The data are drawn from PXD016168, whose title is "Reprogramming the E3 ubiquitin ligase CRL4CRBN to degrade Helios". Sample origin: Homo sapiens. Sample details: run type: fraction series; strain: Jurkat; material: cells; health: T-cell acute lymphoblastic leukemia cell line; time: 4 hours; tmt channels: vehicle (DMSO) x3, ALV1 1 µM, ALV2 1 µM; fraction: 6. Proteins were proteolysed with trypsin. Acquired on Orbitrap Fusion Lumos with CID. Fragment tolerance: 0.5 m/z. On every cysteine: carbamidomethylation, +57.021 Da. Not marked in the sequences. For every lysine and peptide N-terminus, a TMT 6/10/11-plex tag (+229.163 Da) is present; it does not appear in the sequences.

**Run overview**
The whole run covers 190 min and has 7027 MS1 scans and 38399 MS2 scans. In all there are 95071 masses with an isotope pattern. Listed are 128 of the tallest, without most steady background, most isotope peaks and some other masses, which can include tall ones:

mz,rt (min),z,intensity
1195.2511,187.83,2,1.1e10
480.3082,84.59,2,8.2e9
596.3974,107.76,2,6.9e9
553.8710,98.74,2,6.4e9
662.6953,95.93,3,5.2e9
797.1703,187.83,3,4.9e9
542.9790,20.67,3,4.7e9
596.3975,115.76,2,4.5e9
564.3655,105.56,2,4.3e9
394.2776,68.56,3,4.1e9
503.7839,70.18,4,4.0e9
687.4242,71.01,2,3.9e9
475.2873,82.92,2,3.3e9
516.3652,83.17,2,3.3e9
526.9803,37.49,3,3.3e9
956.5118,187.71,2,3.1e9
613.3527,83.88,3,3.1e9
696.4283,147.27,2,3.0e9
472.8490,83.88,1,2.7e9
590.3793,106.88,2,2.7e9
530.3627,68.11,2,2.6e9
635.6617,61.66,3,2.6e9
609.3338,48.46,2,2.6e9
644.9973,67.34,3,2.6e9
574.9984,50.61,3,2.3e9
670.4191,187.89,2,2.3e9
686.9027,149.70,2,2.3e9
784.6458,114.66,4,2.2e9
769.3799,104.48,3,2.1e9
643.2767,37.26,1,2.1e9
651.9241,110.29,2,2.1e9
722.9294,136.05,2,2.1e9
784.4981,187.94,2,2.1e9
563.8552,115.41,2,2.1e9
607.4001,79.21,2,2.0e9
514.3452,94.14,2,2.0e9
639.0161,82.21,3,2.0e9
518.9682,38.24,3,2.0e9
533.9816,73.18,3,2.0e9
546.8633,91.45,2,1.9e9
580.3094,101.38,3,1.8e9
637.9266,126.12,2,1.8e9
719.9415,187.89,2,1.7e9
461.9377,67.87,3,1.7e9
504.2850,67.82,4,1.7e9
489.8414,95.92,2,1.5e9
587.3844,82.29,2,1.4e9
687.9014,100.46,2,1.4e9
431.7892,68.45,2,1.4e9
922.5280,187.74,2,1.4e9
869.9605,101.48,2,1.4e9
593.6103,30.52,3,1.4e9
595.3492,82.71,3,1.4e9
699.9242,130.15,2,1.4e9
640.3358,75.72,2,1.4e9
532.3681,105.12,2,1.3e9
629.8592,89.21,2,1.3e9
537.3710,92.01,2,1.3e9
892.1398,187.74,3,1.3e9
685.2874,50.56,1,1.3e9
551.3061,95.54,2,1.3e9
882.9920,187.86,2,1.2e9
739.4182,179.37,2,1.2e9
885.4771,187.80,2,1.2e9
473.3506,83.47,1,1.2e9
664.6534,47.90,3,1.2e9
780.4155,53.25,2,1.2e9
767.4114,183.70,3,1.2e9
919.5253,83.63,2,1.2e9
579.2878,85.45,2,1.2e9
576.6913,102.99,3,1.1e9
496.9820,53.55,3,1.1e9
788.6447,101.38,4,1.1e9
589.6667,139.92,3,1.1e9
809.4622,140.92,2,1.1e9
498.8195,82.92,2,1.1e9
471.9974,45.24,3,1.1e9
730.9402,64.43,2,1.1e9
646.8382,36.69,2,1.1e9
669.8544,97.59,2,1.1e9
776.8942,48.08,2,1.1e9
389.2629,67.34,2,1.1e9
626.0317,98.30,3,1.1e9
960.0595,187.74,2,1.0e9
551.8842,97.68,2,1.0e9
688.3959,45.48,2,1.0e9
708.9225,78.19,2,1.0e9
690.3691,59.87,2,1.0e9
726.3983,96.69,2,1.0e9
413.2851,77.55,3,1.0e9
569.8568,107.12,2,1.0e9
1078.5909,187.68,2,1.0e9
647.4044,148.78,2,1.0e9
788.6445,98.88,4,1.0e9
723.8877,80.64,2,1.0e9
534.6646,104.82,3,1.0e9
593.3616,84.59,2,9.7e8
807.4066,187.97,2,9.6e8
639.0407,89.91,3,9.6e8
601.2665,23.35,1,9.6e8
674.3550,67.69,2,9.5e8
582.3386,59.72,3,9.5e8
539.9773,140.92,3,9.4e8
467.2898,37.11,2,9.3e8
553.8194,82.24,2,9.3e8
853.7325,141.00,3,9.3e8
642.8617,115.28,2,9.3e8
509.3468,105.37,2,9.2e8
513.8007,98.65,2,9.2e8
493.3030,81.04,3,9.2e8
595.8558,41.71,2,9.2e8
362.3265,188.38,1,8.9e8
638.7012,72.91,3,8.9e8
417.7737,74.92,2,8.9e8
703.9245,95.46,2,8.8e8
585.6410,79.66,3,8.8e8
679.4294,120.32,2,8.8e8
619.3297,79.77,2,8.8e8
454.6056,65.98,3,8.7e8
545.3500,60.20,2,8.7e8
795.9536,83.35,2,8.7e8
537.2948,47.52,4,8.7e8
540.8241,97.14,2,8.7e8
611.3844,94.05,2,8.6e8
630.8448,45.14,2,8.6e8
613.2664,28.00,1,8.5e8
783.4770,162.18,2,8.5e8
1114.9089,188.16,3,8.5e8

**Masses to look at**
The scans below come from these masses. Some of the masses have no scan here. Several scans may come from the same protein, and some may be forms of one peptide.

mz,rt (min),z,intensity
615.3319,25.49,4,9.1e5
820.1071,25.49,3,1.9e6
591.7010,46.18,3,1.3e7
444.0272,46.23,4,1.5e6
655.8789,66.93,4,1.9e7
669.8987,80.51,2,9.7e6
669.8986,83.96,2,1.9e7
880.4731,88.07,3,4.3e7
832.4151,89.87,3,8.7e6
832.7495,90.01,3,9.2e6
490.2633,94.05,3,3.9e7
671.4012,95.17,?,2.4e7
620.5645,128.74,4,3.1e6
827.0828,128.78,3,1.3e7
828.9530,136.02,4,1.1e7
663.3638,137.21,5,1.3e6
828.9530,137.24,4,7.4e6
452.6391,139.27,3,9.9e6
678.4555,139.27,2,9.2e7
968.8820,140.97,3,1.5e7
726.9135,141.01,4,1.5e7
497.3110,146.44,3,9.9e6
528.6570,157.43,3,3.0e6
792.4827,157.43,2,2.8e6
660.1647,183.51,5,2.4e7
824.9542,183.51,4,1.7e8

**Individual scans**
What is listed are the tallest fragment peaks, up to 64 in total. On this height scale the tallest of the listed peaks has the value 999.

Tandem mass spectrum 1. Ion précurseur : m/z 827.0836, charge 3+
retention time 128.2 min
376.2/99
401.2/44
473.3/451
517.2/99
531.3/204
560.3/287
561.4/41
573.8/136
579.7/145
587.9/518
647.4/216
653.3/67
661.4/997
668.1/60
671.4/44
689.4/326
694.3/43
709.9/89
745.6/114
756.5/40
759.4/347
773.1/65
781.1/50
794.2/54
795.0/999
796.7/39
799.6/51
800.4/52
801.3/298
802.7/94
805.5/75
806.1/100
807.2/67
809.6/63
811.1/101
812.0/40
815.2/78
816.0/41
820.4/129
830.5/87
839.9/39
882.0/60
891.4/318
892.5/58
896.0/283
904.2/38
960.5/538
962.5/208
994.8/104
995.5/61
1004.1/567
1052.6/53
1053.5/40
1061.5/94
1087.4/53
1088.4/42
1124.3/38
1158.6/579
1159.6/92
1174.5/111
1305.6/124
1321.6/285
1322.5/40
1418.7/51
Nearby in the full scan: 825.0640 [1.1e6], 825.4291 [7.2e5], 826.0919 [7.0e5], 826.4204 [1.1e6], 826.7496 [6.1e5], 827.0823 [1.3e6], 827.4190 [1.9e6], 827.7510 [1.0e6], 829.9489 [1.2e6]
Labelled peaks:
- 376.2: y1
- 401.2: b4^2
- 473.3: y2
- 531.3: y8^2 or b6^2
- 560.3: y3
- 561.4: y3 13C
- 579.7: y9^2
- 587.9: b7^2
- 653.3: y10^2
- 661.4: b8^2
- 671.4: y4-H2O
- 689.4: y4
- 709.9: y11^2 or b9^2
- 759.4: b10^2
- 795.0: b11^2
- 801.3: b4
- 820.4: y5
- 830.5: b12^2
- 839.9: y13^2
- 891.4: y6
- 892.5: y6 13C
- 896.0: b13^2
- 960.5: b14^2
- 962.5: y7
- 994.8: b15-H2O^2
- 1004.1: b15^2
- 1052.6: b16^2
- 1061.5: b6 or y8
- 1158.6: y9
- 1159.6: y9 13C
- 1174.5: b7
- 1305.6: y10
- 1321.6: b8
- 1322.5: b8 13C
- 1418.7: b9
Match: CCNHPYLFPVAAMESPK
Probability correct: 99%
Source protein: Chromodomain-helicase-DNA-binding protein 3 (CHD3, Q12873)

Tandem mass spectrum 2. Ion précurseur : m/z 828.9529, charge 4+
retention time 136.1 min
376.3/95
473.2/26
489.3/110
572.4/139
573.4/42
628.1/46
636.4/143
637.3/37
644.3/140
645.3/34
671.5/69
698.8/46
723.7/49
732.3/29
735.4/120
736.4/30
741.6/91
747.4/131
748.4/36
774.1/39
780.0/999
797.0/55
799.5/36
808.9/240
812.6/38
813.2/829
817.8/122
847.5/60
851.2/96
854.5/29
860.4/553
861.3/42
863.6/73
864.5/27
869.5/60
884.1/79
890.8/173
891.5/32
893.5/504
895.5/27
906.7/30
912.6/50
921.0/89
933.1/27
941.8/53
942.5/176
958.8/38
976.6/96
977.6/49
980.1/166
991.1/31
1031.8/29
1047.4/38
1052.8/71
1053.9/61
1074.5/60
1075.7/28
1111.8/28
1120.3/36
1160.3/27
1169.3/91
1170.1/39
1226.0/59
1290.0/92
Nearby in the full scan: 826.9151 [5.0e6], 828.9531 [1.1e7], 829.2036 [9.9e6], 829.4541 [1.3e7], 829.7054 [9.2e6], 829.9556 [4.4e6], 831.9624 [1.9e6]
Labelled peaks:
- 376.3: y1
- 489.3: y2
- 636.4: y3
- 637.3: y3 13C
- 644.3: b4
- 645.3: b4 13C
- 735.4: y4
- 736.4: y4 13C
- 741.6: b18^3
- 780.0: b19^3
- 812.6: b13^2
- 817.8: b20^3
- 860.4: b21^3
- 863.6: y5
- 864.5: y5 13C
- 890.8: y21^3
- 893.5: b22^3
- 942.5: b23^3
- 976.6: y6
- 977.6: y6 13C
- 991.1: b16^2
- 1074.5: y7-NH3
- 1075.7: y7-NH3 13C
- 1169.3: b19^2
- 1290.0: b21^2
Match: EVADEVTRPRPSGEEVLQDIQVM[Oxidation]LK
Probability correct: 99%
Source protein: DNA replication licensing factor MCM5 (MCM5, P33992)

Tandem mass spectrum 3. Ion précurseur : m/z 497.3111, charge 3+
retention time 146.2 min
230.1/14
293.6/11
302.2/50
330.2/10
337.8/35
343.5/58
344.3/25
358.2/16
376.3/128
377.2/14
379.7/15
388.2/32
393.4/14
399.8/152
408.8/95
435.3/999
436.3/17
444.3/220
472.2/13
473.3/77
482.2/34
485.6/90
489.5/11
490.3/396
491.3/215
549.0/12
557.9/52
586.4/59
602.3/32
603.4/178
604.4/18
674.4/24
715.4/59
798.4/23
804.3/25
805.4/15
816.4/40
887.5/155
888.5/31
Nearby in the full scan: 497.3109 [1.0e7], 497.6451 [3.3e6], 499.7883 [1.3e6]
Labelled peaks:
- 337.8: y4^2
- 376.3: y1
- 377.2: y1 13C
- 388.2: y5^2
- 399.8: b6-H2O^2
- 408.8: b6^2
- 435.3: b7-H2O^2
- 444.3: b7^2
- 473.3: y2-NH3
- 490.3: y2
- 557.9: b9^2
- 586.4: y3-NH3
- 602.3: b4
- 603.4: y3
- 604.4: y3 13C
- 674.4: y4
- 715.4: b5
- 798.4: b6-H2O
- 816.4: b6
- 887.5: b7
Match: MGLALTALNK
Probability correct: 99%
Source protein: Small glutamine-rich tetratricopeptide repeat-containing protein beta (SGTB, Q96EQ0)

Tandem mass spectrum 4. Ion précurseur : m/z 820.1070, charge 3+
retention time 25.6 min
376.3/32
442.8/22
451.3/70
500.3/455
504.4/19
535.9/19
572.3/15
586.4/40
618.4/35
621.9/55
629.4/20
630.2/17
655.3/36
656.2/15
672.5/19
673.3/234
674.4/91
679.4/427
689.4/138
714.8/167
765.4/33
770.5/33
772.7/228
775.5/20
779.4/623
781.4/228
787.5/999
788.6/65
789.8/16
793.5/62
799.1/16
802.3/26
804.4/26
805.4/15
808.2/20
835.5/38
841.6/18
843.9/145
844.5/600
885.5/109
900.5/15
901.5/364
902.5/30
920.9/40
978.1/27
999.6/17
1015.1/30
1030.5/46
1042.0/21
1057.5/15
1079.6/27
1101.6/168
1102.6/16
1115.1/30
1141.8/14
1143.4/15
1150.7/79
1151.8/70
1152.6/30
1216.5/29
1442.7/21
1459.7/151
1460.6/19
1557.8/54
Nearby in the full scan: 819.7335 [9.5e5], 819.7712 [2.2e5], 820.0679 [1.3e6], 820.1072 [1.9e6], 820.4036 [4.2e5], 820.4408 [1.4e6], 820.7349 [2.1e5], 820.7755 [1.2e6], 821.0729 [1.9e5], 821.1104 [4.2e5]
Labelled peaks:
- 376.3: y1
- 442.8: b4^2
- 451.3: y6^2
- 500.3: b5^2
- 504.4: y2
- 586.4: b7^2
- 618.4: y3
- 621.9: b8^2
- 679.4: b9^2
- 689.4: y4
- 714.8: b10^2
- 779.4: b11^2
- 787.5: b3
- 788.6: b3 13C
- 804.4: y5
- 805.4: y5 13C
- 885.5: b13^2
- 901.5: y6
- 902.5: y6 13C
- 920.9: b14^2
- 978.1: b15^2
- 999.6: b5
- 1015.1: y15^2
- 1030.5: y7
- 1042.0: b16^2
- 1079.6: y16^2
- 1101.6: y8
- 1102.6: y8 13C
- 1216.5: y9
- 1442.7: y12-NH3
- 1459.7: y12
- 1460.6: y12 13C
- 1557.8: b11
Match: AEKPDATADAEPDANQK
Probability correct: 99%
Source protein: Msx2-interacting protein (SPEN, Q96T58)

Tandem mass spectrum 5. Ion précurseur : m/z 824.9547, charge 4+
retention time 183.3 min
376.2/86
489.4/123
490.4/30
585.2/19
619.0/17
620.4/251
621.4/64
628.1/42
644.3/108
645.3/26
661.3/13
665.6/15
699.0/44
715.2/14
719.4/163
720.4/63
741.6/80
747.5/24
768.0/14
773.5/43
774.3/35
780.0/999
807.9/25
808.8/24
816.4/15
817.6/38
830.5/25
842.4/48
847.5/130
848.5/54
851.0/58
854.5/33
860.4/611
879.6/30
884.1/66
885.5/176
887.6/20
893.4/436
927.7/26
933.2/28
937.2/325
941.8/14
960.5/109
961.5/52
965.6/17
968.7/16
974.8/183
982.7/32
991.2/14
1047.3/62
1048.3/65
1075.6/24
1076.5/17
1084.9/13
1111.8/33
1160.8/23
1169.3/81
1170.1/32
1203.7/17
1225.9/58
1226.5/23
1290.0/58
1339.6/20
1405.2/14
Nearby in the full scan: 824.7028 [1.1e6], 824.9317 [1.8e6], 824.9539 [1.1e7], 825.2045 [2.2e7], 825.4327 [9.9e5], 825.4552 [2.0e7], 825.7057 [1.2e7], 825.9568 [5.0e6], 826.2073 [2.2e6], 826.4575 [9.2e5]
Against scan 2, the neutral mass is about 15.99 Da lighter. Shared peaks include scan 2's b4, b19^2, b19^3, b21^3, b22^3, y1 and y2. Shifted by that mass, divided by the ion's charge: that scan's b23^3 to 937.2, y3 to 620.4, y4 to 719.4, y5 to 847.5, y6 to 960.5.
Labelled peaks:
- 376.2: y1
- 489.4: y2
- 490.4: y2 13C
- 620.4: y3
- 621.4: y3 13C
- 644.3: b4
- 645.3: b4 13C
- 719.4: y4
- 720.4: y4 13C
- 780.0: b19^3
- 830.5: y5-NH3
- 847.5: y5
- 848.5: y5 13C
- 854.5: b6-H2O
- 860.4: b21^3
- 885.5: y21^3
- 893.4: b22^3
- 937.2: b23^3
- 960.5: y6
- 961.5: y6 13C
- 1169.3: b19^2
- 1225.9: b20^2
- 1226.5: b9
Match: EVADEVTRPRPSGEEVLQDIQVMLK
Probability correct: 99%
Source protein: DNA replication licensing factor MCM5 (MCM5, P33992)

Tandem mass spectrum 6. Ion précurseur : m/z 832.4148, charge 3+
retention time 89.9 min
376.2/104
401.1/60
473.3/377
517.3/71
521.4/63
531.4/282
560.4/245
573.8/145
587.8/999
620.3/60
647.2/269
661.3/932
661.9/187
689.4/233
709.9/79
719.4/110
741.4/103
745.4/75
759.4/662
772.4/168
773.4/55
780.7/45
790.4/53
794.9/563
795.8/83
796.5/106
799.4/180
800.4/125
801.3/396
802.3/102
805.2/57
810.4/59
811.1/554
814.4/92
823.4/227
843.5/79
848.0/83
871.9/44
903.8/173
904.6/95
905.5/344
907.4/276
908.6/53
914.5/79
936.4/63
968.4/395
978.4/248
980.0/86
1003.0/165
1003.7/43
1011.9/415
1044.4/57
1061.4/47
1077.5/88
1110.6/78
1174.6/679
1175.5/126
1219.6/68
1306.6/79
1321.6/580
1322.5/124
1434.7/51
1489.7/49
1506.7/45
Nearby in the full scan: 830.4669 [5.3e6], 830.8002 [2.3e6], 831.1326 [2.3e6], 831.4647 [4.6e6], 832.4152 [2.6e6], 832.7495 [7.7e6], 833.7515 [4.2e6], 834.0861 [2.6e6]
Against scan 1, the neutral mass is about 15.99 Da heavier. The peaks in common include that scan's b4, b4^2, b10^2, b11^2, y1, y2, y3 and y4. Shifted by that mass, divided by the ion's charge: that scan's b13^2 to 903.8, b14^2 to 968.4, b15^2 to 1011.9, y6 to 907.4, y7 to 978.4.
Labelled peaks:
- 376.2: y1
- 401.1: b4^2
- 473.3: y2
- 531.4: b6^2
- 560.4: y3
- 587.8: y9^2 or b7^2
- 647.2: b3-NH3
- 661.3: b8^2 or y10^2
- 689.4: y4
- 709.9: b9^2
- 759.4: b10^2
- 790.4: y12-H2O^2
- 794.9: b11^2
- 799.4: y12^2
- 801.3: b4
- 802.3: b4 13C
- 848.0: y13^2
- 903.8: b13^2
- 907.4: y6
- 968.4: b14^2
- 978.4: y7
- 1003.0: b15-H2O^2
- 1011.9: b15^2
- 1061.4: b6
- 1077.5: y8
- 1174.6: y9
- 1175.5: y9 13C
- 1321.6: b8 or y10
- 1434.7: y11
Match: CCNHPYLFPVAAM[Oxidation]ESPK
Probability correct: 99%
Source protein: Chromodomain-helicase-DNA-binding protein 3 (CHD3, Q12873)

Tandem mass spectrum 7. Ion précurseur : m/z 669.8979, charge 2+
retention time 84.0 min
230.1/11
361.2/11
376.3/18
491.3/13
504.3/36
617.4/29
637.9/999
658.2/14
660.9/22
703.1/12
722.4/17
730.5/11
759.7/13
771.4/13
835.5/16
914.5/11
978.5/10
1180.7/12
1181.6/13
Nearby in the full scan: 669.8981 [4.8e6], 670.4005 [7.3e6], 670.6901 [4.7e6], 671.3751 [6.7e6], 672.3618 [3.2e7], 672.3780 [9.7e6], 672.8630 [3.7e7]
Labelled peaks:
- 361.2: b1
- 376.3: y1
- 504.3: y3
- 617.4: y4
- 660.9: parent-H2O^2
- 722.4: b4
- 835.5: b5
Match: MM[Oxidation]TILGAK
Probability correct: 85%
Other contenders: another sequence or form (15%)
Source protein: Chromodomain-helicase-DNA-binding protein 3 (CHD3, Q12873)

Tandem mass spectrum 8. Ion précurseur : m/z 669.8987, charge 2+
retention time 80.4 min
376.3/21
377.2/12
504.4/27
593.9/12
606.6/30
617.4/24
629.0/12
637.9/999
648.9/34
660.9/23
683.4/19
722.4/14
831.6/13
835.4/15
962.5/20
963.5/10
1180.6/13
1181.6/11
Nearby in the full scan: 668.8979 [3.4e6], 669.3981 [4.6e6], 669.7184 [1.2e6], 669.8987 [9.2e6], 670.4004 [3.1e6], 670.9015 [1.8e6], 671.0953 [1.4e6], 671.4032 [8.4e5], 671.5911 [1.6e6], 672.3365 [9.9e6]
The same precursor as scan 7, but 4 min earlier. A modification may sit on another residue here, which would move the fragments between the two sites. Shared peaks include that scan's b4, b5, y1, y3 and y4.
Labelled peaks:
- 376.3: y1
- 504.4: y3
- 617.4: y4
- 660.9: parent-H2O^2
- 722.4: b4
- 835.4: b5
Match: M[Oxidation]MTILGAK
Probability correct: 90%
Source protein: Chromodomain-helicase-DNA-binding protein 3 (CHD3, Q12873)

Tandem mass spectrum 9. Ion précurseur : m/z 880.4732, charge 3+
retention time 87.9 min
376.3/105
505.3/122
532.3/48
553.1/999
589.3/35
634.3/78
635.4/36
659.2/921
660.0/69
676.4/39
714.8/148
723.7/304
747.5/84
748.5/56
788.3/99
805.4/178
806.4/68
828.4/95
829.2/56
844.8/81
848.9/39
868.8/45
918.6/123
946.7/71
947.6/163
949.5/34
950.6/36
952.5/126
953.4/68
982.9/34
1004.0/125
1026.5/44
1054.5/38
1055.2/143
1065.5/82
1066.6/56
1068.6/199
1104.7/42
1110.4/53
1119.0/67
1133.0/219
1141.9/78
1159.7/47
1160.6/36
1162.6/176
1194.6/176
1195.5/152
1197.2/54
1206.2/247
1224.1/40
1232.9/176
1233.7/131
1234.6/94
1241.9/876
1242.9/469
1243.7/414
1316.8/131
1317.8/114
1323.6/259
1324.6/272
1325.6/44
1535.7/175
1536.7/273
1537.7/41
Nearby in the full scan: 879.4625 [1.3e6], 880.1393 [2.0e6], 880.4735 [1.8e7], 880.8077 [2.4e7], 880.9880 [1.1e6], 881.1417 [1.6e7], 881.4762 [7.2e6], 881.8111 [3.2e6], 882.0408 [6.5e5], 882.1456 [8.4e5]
Labelled peaks:
- 376.3: y1
- 505.3: y2
- 532.3: b3
- 553.1: y5^2
- 589.3: b4
- 634.3: y3
- 635.4: y3 13C
- 659.2: y7^2
- 676.4: b5
- 723.7: y8^2
- 747.5: y4
- 788.3: y9^2 or b6-NH3
- 805.4: b6
- 806.4: b6 13C
- 844.8: y10^2
- 952.5: b7
- 953.4: b7 13C
- 1004.0: b14^2
- 1026.5: y13^2
- 1054.5: y14^2
- 1065.5: b8
- 1066.6: b8 13C
- 1104.7: y5
- 1133.0: b16^2
- 1162.6: y16^2
- 1194.6: b9
- 1195.5: b9 13C
- 1316.8: y7
- 1317.8: y7 13C
- 1323.6: b10
- 1535.7: b12
Match: SSQGSEFLEEPDKLEEK
Probability correct: 99%
Source protein: ORC ubiquitin ligase 1 (OBI1, Q5W0B1)

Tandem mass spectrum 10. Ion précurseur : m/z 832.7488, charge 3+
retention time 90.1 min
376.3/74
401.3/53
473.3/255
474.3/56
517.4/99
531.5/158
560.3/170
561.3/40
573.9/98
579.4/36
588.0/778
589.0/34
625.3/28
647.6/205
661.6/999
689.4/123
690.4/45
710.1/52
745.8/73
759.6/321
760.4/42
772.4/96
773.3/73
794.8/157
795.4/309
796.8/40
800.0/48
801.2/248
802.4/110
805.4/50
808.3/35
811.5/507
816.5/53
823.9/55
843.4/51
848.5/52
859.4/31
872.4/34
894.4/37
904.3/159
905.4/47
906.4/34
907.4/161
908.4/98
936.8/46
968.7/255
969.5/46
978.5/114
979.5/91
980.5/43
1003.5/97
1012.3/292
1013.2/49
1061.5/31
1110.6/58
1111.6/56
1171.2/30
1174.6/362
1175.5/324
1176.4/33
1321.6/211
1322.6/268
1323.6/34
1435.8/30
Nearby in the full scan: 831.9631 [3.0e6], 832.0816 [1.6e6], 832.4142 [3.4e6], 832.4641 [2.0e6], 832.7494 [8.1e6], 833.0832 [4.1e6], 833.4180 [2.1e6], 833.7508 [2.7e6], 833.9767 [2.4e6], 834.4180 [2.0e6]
Labelled peaks:
- 376.3: y1
- 401.3: b4^2
- 473.3: y2
- 474.3: y2 13C
- 531.5: b6^2
- 560.3: y3
- 561.3: y3 13C
- 588.0: y9^2
- 661.6: y10^2 or b8^2
- 689.4: y4
- 690.4: y4 13C
- 759.6: b10^2
- 795.4: b11^2
- 801.2: b4
- 802.4: b4 13C
- 904.3: b13^2
- 907.4: y6
- 908.4: y6 13C
- 968.7: b14^2
- 978.5: y7
- 1012.3: b15^2
- 1061.5: b6
- 1174.6: y9
- 1175.5: y9 13C
- 1321.6: b8 or y10
Match: CCNHPYLFPVAAM[Oxidation]ESPK at M+1
Probability correct: 75%
Other contenders: CCN[Deamidated]HPYLFPVAAM[Oxidation]ESPK (25%)
The 1 Da shift has two readings: isotope or deamidation.
Source protein: Chromodomain-helicase-DNA-binding protein 3 (CHD3, Q12873)

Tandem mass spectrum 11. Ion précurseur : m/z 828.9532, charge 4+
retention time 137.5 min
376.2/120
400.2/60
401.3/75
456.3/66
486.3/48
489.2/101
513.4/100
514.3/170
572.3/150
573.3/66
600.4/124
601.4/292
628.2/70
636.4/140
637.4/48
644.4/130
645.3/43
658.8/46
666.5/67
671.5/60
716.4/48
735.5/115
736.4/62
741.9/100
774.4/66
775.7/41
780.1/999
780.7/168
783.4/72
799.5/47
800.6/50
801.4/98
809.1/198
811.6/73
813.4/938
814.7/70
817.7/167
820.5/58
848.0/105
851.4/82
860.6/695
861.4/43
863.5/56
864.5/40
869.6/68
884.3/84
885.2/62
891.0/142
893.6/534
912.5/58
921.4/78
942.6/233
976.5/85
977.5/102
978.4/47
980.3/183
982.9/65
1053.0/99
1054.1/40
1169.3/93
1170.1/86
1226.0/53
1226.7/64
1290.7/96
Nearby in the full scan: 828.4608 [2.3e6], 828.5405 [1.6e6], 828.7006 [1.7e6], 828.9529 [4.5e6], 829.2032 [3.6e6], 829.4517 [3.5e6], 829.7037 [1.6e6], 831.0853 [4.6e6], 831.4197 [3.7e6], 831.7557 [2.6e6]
The same precursor as scan 2. Shared peaks include that scan's b20^3, b21^3, b22^3, y1, y3, y4, y5 and y6.
Labelled peaks:
- 376.2: y1
- 489.2: y2 or y6^2
- 636.4: y3
- 637.4: y3 13C
- 644.4: b4
- 645.3: b4 13C
- 716.4: y10^2
- 735.5: y4
- 736.4: y4 13C
- 817.7: b20^3
- 860.6: b21^3
- 863.5: y5
- 893.6: b22^3
- 976.5: y6
- 1169.3: b19^2
- 1226.7: b9
Match: EVADEVTRPRPSGEEVLQDIQVM[Oxidation]LK
Probability correct: 99%
Source protein: DNA replication licensing factor MCM5 (MCM5, P33992)

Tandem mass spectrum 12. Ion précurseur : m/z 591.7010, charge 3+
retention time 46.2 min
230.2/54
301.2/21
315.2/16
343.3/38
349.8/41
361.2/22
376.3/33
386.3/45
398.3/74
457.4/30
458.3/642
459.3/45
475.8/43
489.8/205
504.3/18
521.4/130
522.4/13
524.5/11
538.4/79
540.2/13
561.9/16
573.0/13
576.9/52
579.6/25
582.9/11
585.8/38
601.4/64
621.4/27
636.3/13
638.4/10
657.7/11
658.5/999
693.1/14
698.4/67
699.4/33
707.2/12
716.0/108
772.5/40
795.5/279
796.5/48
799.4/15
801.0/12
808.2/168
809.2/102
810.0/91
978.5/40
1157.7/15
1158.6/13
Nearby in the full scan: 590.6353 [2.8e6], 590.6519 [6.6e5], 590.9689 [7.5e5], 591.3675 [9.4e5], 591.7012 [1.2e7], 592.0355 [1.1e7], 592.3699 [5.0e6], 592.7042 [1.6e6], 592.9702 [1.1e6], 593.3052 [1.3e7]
Labelled peaks:
- 301.2: y3^2
- 343.3: b1
- 349.8: y4^2
- 376.3: y1
- 398.3: y5^2
- 458.3: b2
- 459.3: b2 13C
- 489.8: b4^2
- 504.3: y2
- 538.4: b5^2
- 576.9: y6^2
- 585.8: parent-H2O^3
- 601.4: y3
- 621.4: b3
- 658.5: y7^2
- 698.4: y4
- 716.0: y8^2
- 795.5: y5
- 796.5: y5 13C
- 978.5: b4
Match: LN[Deamidated]YKPPPQK
Probability correct: 99%
Source protein: Rho GDP-dissociation inhibitor 2 (ARHGDIB, P52566)

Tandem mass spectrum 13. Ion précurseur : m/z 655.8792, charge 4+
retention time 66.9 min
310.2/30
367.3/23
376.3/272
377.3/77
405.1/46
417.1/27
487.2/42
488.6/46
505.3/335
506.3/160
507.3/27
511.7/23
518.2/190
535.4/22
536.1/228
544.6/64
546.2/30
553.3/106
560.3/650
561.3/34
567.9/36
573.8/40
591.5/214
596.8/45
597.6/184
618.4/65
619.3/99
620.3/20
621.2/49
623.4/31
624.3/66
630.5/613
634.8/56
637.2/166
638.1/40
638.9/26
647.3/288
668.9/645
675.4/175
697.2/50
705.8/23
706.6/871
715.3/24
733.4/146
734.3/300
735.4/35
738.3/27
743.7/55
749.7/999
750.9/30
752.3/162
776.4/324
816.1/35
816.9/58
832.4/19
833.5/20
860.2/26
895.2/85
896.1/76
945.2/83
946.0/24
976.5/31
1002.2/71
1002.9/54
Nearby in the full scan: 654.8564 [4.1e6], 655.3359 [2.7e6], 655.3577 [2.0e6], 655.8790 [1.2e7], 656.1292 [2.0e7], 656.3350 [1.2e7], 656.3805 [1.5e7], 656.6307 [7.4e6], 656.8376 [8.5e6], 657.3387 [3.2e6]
Labelled peaks:
- 376.3: y1
- 377.3: y1 13C
- 505.3: y2
- 618.4: y3
- 630.5: b14^3
- 733.4: y4
- 752.3: y17^3
- 816.1: b11^2
- 832.4: y5
- 895.2: b13^2
- 1002.2: b15^2
Match: HLKPEQPADGVSAVDLEK
Probability correct: 85%
Other contenders: another sequence or form (15%)
Source protein: Msx2-interacting protein (SPEN, Q96T58)

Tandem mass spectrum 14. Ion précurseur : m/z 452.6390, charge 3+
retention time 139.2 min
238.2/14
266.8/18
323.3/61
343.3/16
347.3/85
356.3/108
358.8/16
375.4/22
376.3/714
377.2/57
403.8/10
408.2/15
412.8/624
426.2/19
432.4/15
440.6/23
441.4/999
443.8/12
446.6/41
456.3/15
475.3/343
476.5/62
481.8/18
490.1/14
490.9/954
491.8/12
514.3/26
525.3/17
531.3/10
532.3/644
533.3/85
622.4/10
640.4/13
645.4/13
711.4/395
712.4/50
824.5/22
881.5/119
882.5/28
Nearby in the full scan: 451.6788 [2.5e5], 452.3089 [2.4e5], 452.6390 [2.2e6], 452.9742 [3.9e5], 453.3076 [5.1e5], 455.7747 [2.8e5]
Labelled peaks:
- 323.3: y4^2
- 347.3: b5-H2O^2
- 356.3: b5^2
- 376.3: y1
- 377.2: y1 13C
- 412.8: b6^2
- 441.4: b7^2
- 446.6: parent-H2O^3
- 475.3: y2
- 476.5: y2 13C
- 490.9: b8^2
- 514.3: y3-H2O
- 532.3: y3
- 533.3: y3 13C
- 640.4: b4
- 645.4: y4
- 711.4: b5
- 712.4: b5 13C
- 824.5: b6
- 881.5: b7
- 882.5: b7 13C
Match: LLPSALGVK
Probability correct: 99%
Source protein: Chromodomain-helicase-DNA-binding protein 3 (CHD3, Q12873)

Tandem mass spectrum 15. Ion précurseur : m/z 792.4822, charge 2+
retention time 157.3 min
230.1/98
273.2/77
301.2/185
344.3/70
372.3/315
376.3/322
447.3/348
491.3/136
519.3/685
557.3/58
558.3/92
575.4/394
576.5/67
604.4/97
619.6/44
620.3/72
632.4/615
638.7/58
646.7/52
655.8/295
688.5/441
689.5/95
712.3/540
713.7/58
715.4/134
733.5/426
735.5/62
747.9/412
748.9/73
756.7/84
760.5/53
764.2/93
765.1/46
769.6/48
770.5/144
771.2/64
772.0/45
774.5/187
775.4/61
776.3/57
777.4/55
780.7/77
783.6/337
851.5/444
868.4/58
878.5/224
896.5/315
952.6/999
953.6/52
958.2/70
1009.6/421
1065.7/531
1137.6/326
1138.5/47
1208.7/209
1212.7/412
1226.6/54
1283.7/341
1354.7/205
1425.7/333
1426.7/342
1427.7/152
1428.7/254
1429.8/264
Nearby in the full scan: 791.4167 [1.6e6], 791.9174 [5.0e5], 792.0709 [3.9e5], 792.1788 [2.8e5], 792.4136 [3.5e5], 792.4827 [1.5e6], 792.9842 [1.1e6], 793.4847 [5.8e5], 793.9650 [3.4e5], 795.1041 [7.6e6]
Labelled peaks:
- 273.2: a1
- 301.2: b1
- 344.3: a2
- 372.3: b2
- 376.3: y1
- 447.3: y2
- 491.3: a3
- 519.3: b3
- 557.3: y3-H2O
- 558.3: y3-NH3
- 575.4: y3
- 576.5: y3 13C
- 604.4: a4
- 632.4: b4
- 688.5: y4
- 689.5: y4 13C
- 715.4: b5-H2O
- 733.5: b5
- 783.6: parent-H2O^2
- 851.5: y5
- 868.4: a6
- 878.5: b6-H2O
- 896.5: b6
- 952.6: y6
- 953.6: y6 13C
- 1009.6: b7
- 1065.7: y7
- 1137.6: b8
- 1138.5: b8 13C
- 1208.7: b9
- 1212.7: y8
- 1283.7: y9
Match: AAFITYLQAK
Probability correct: 99%
Source protein: Msx2-interacting protein (SPEN, Q96T58)

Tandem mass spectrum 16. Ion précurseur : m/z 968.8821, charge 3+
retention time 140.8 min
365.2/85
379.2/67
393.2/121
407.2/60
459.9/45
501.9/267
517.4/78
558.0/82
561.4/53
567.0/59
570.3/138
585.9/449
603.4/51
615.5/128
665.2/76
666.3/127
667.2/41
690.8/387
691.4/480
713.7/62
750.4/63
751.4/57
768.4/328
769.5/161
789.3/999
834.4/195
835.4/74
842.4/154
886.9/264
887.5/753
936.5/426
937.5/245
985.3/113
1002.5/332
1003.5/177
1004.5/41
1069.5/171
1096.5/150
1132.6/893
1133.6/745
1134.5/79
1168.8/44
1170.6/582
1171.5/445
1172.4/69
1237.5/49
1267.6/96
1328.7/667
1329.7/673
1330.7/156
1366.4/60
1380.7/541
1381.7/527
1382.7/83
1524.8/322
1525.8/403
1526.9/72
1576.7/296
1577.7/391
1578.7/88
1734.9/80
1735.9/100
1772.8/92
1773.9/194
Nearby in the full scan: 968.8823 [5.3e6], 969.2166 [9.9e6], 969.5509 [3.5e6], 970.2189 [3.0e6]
Labelled peaks:
- 501.9: y10^2
- 517.4: b9^2
- 570.3: b4
- 615.5: b11^2
- 666.3: y6
- 690.8: y14^2
- 750.4: b6-H2O
- 768.4: b6
- 769.5: b6 13C
- 789.3: y16^2
- 834.4: y8
- 835.4: y8 13C
- 886.9: y18^2
- 936.5: b8 or y19^2
- 985.3: y20^2 or y10-NH3
- 1002.5: y10
- 1003.5: y10 13C
- 1069.5: y22^2
- 1132.6: b10
- 1133.6: b10 13C
- 1168.8: b23^2
- 1170.6: y12
- 1171.5: y12 13C
- 1237.5: b24^2
- 1267.6: y26^2
- 1328.7: b12
- 1380.7: y14
- 1381.7: y14 13C
- 1524.8: b14
- 1576.7: y16
- 1734.9: b16
- 1735.9: b16 13C
- 1772.8: y18
Match: AAPTPTPAPVPVPVPLPAPAPAPHGEAR
Probability correct: 99%
Source protein: Msx2-interacting protein (SPEN, Q96T58)

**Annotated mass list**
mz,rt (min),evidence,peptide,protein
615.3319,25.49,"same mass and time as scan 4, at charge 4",AEKPDATADAEPDANQK,SPEN
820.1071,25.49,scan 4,AEKPDATADAEPDANQK,SPEN
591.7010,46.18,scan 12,LN[Deamidated]YKPPPQK,ARHGDIB
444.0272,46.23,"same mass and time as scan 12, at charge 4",LN[Deamidated]YKPPPQK,ARHGDIB
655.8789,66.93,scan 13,HLKPEQPADGVSAVDLEK,SPEN
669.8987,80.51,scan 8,M[Oxidation]MTILGAK,CHD3
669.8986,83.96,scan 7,MM[Oxidation]TILGAK,CHD3
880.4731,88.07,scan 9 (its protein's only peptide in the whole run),SSQGSEFLEEPDKLEEK,OBI1 (rests on one peptide)
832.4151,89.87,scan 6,CCNHPYLFPVAAM[Oxidation]ESPK,CHD3
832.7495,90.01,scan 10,CCNHPYLFPVAAM[Oxidation]ESPK at M+1 (uncertain),CHD3
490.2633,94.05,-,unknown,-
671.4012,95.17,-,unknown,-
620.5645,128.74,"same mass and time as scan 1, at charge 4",CCNHPYLFPVAAMESPK,CHD3
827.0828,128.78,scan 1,CCNHPYLFPVAAMESPK,CHD3
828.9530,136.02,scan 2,EVADEVTRPRPSGEEVLQDIQVM[Oxidation]LK,MCM5
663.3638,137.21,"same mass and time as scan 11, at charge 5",EVADEVTRPRPSGEEVLQDIQVM[Oxidation]LK,MCM5
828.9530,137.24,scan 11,EVADEVTRPRPSGEEVLQDIQVM[Oxidation]LK,MCM5
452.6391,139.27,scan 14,LLPSALGVK,CHD3
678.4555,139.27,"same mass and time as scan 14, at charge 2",LLPSALGVK,CHD3
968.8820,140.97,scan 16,AAPTPTPAPVPVPVPLPAPAPAPHGEAR,SPEN
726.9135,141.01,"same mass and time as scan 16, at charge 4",AAPTPTPAPVPVPVPLPAPAPAPHGEAR,SPEN
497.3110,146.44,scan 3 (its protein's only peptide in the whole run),MGLALTALNK,SGTB (rests on one peptide)
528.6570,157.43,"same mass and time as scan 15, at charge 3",AAFITYLQAK,SPEN
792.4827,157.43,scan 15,AAFITYLQAK,SPEN
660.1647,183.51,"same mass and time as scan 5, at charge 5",EVADEVTRPRPSGEEVLQDIQVMLK,MCM5
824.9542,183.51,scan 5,EVADEVTRPRPSGEEVLQDIQVMLK,MCM5

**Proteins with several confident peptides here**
- Scans 1, 6, 7, 8, 10 and 14: 3 peptides of Chromodomain-helicase-DNA-binding protein 3 (CHD3, Q12873). These scans cover residues 40-48, 185-192 and 1028-1044 of its 2000 residues.
- Scans 4, 13, 15 and 16: 4 peptides of Msx2-interacting protein (SPEN, Q96T58). These scans cover residues 963-980, 1774-1790, 3241-3268 and 3597-3606 of its 3664 residues.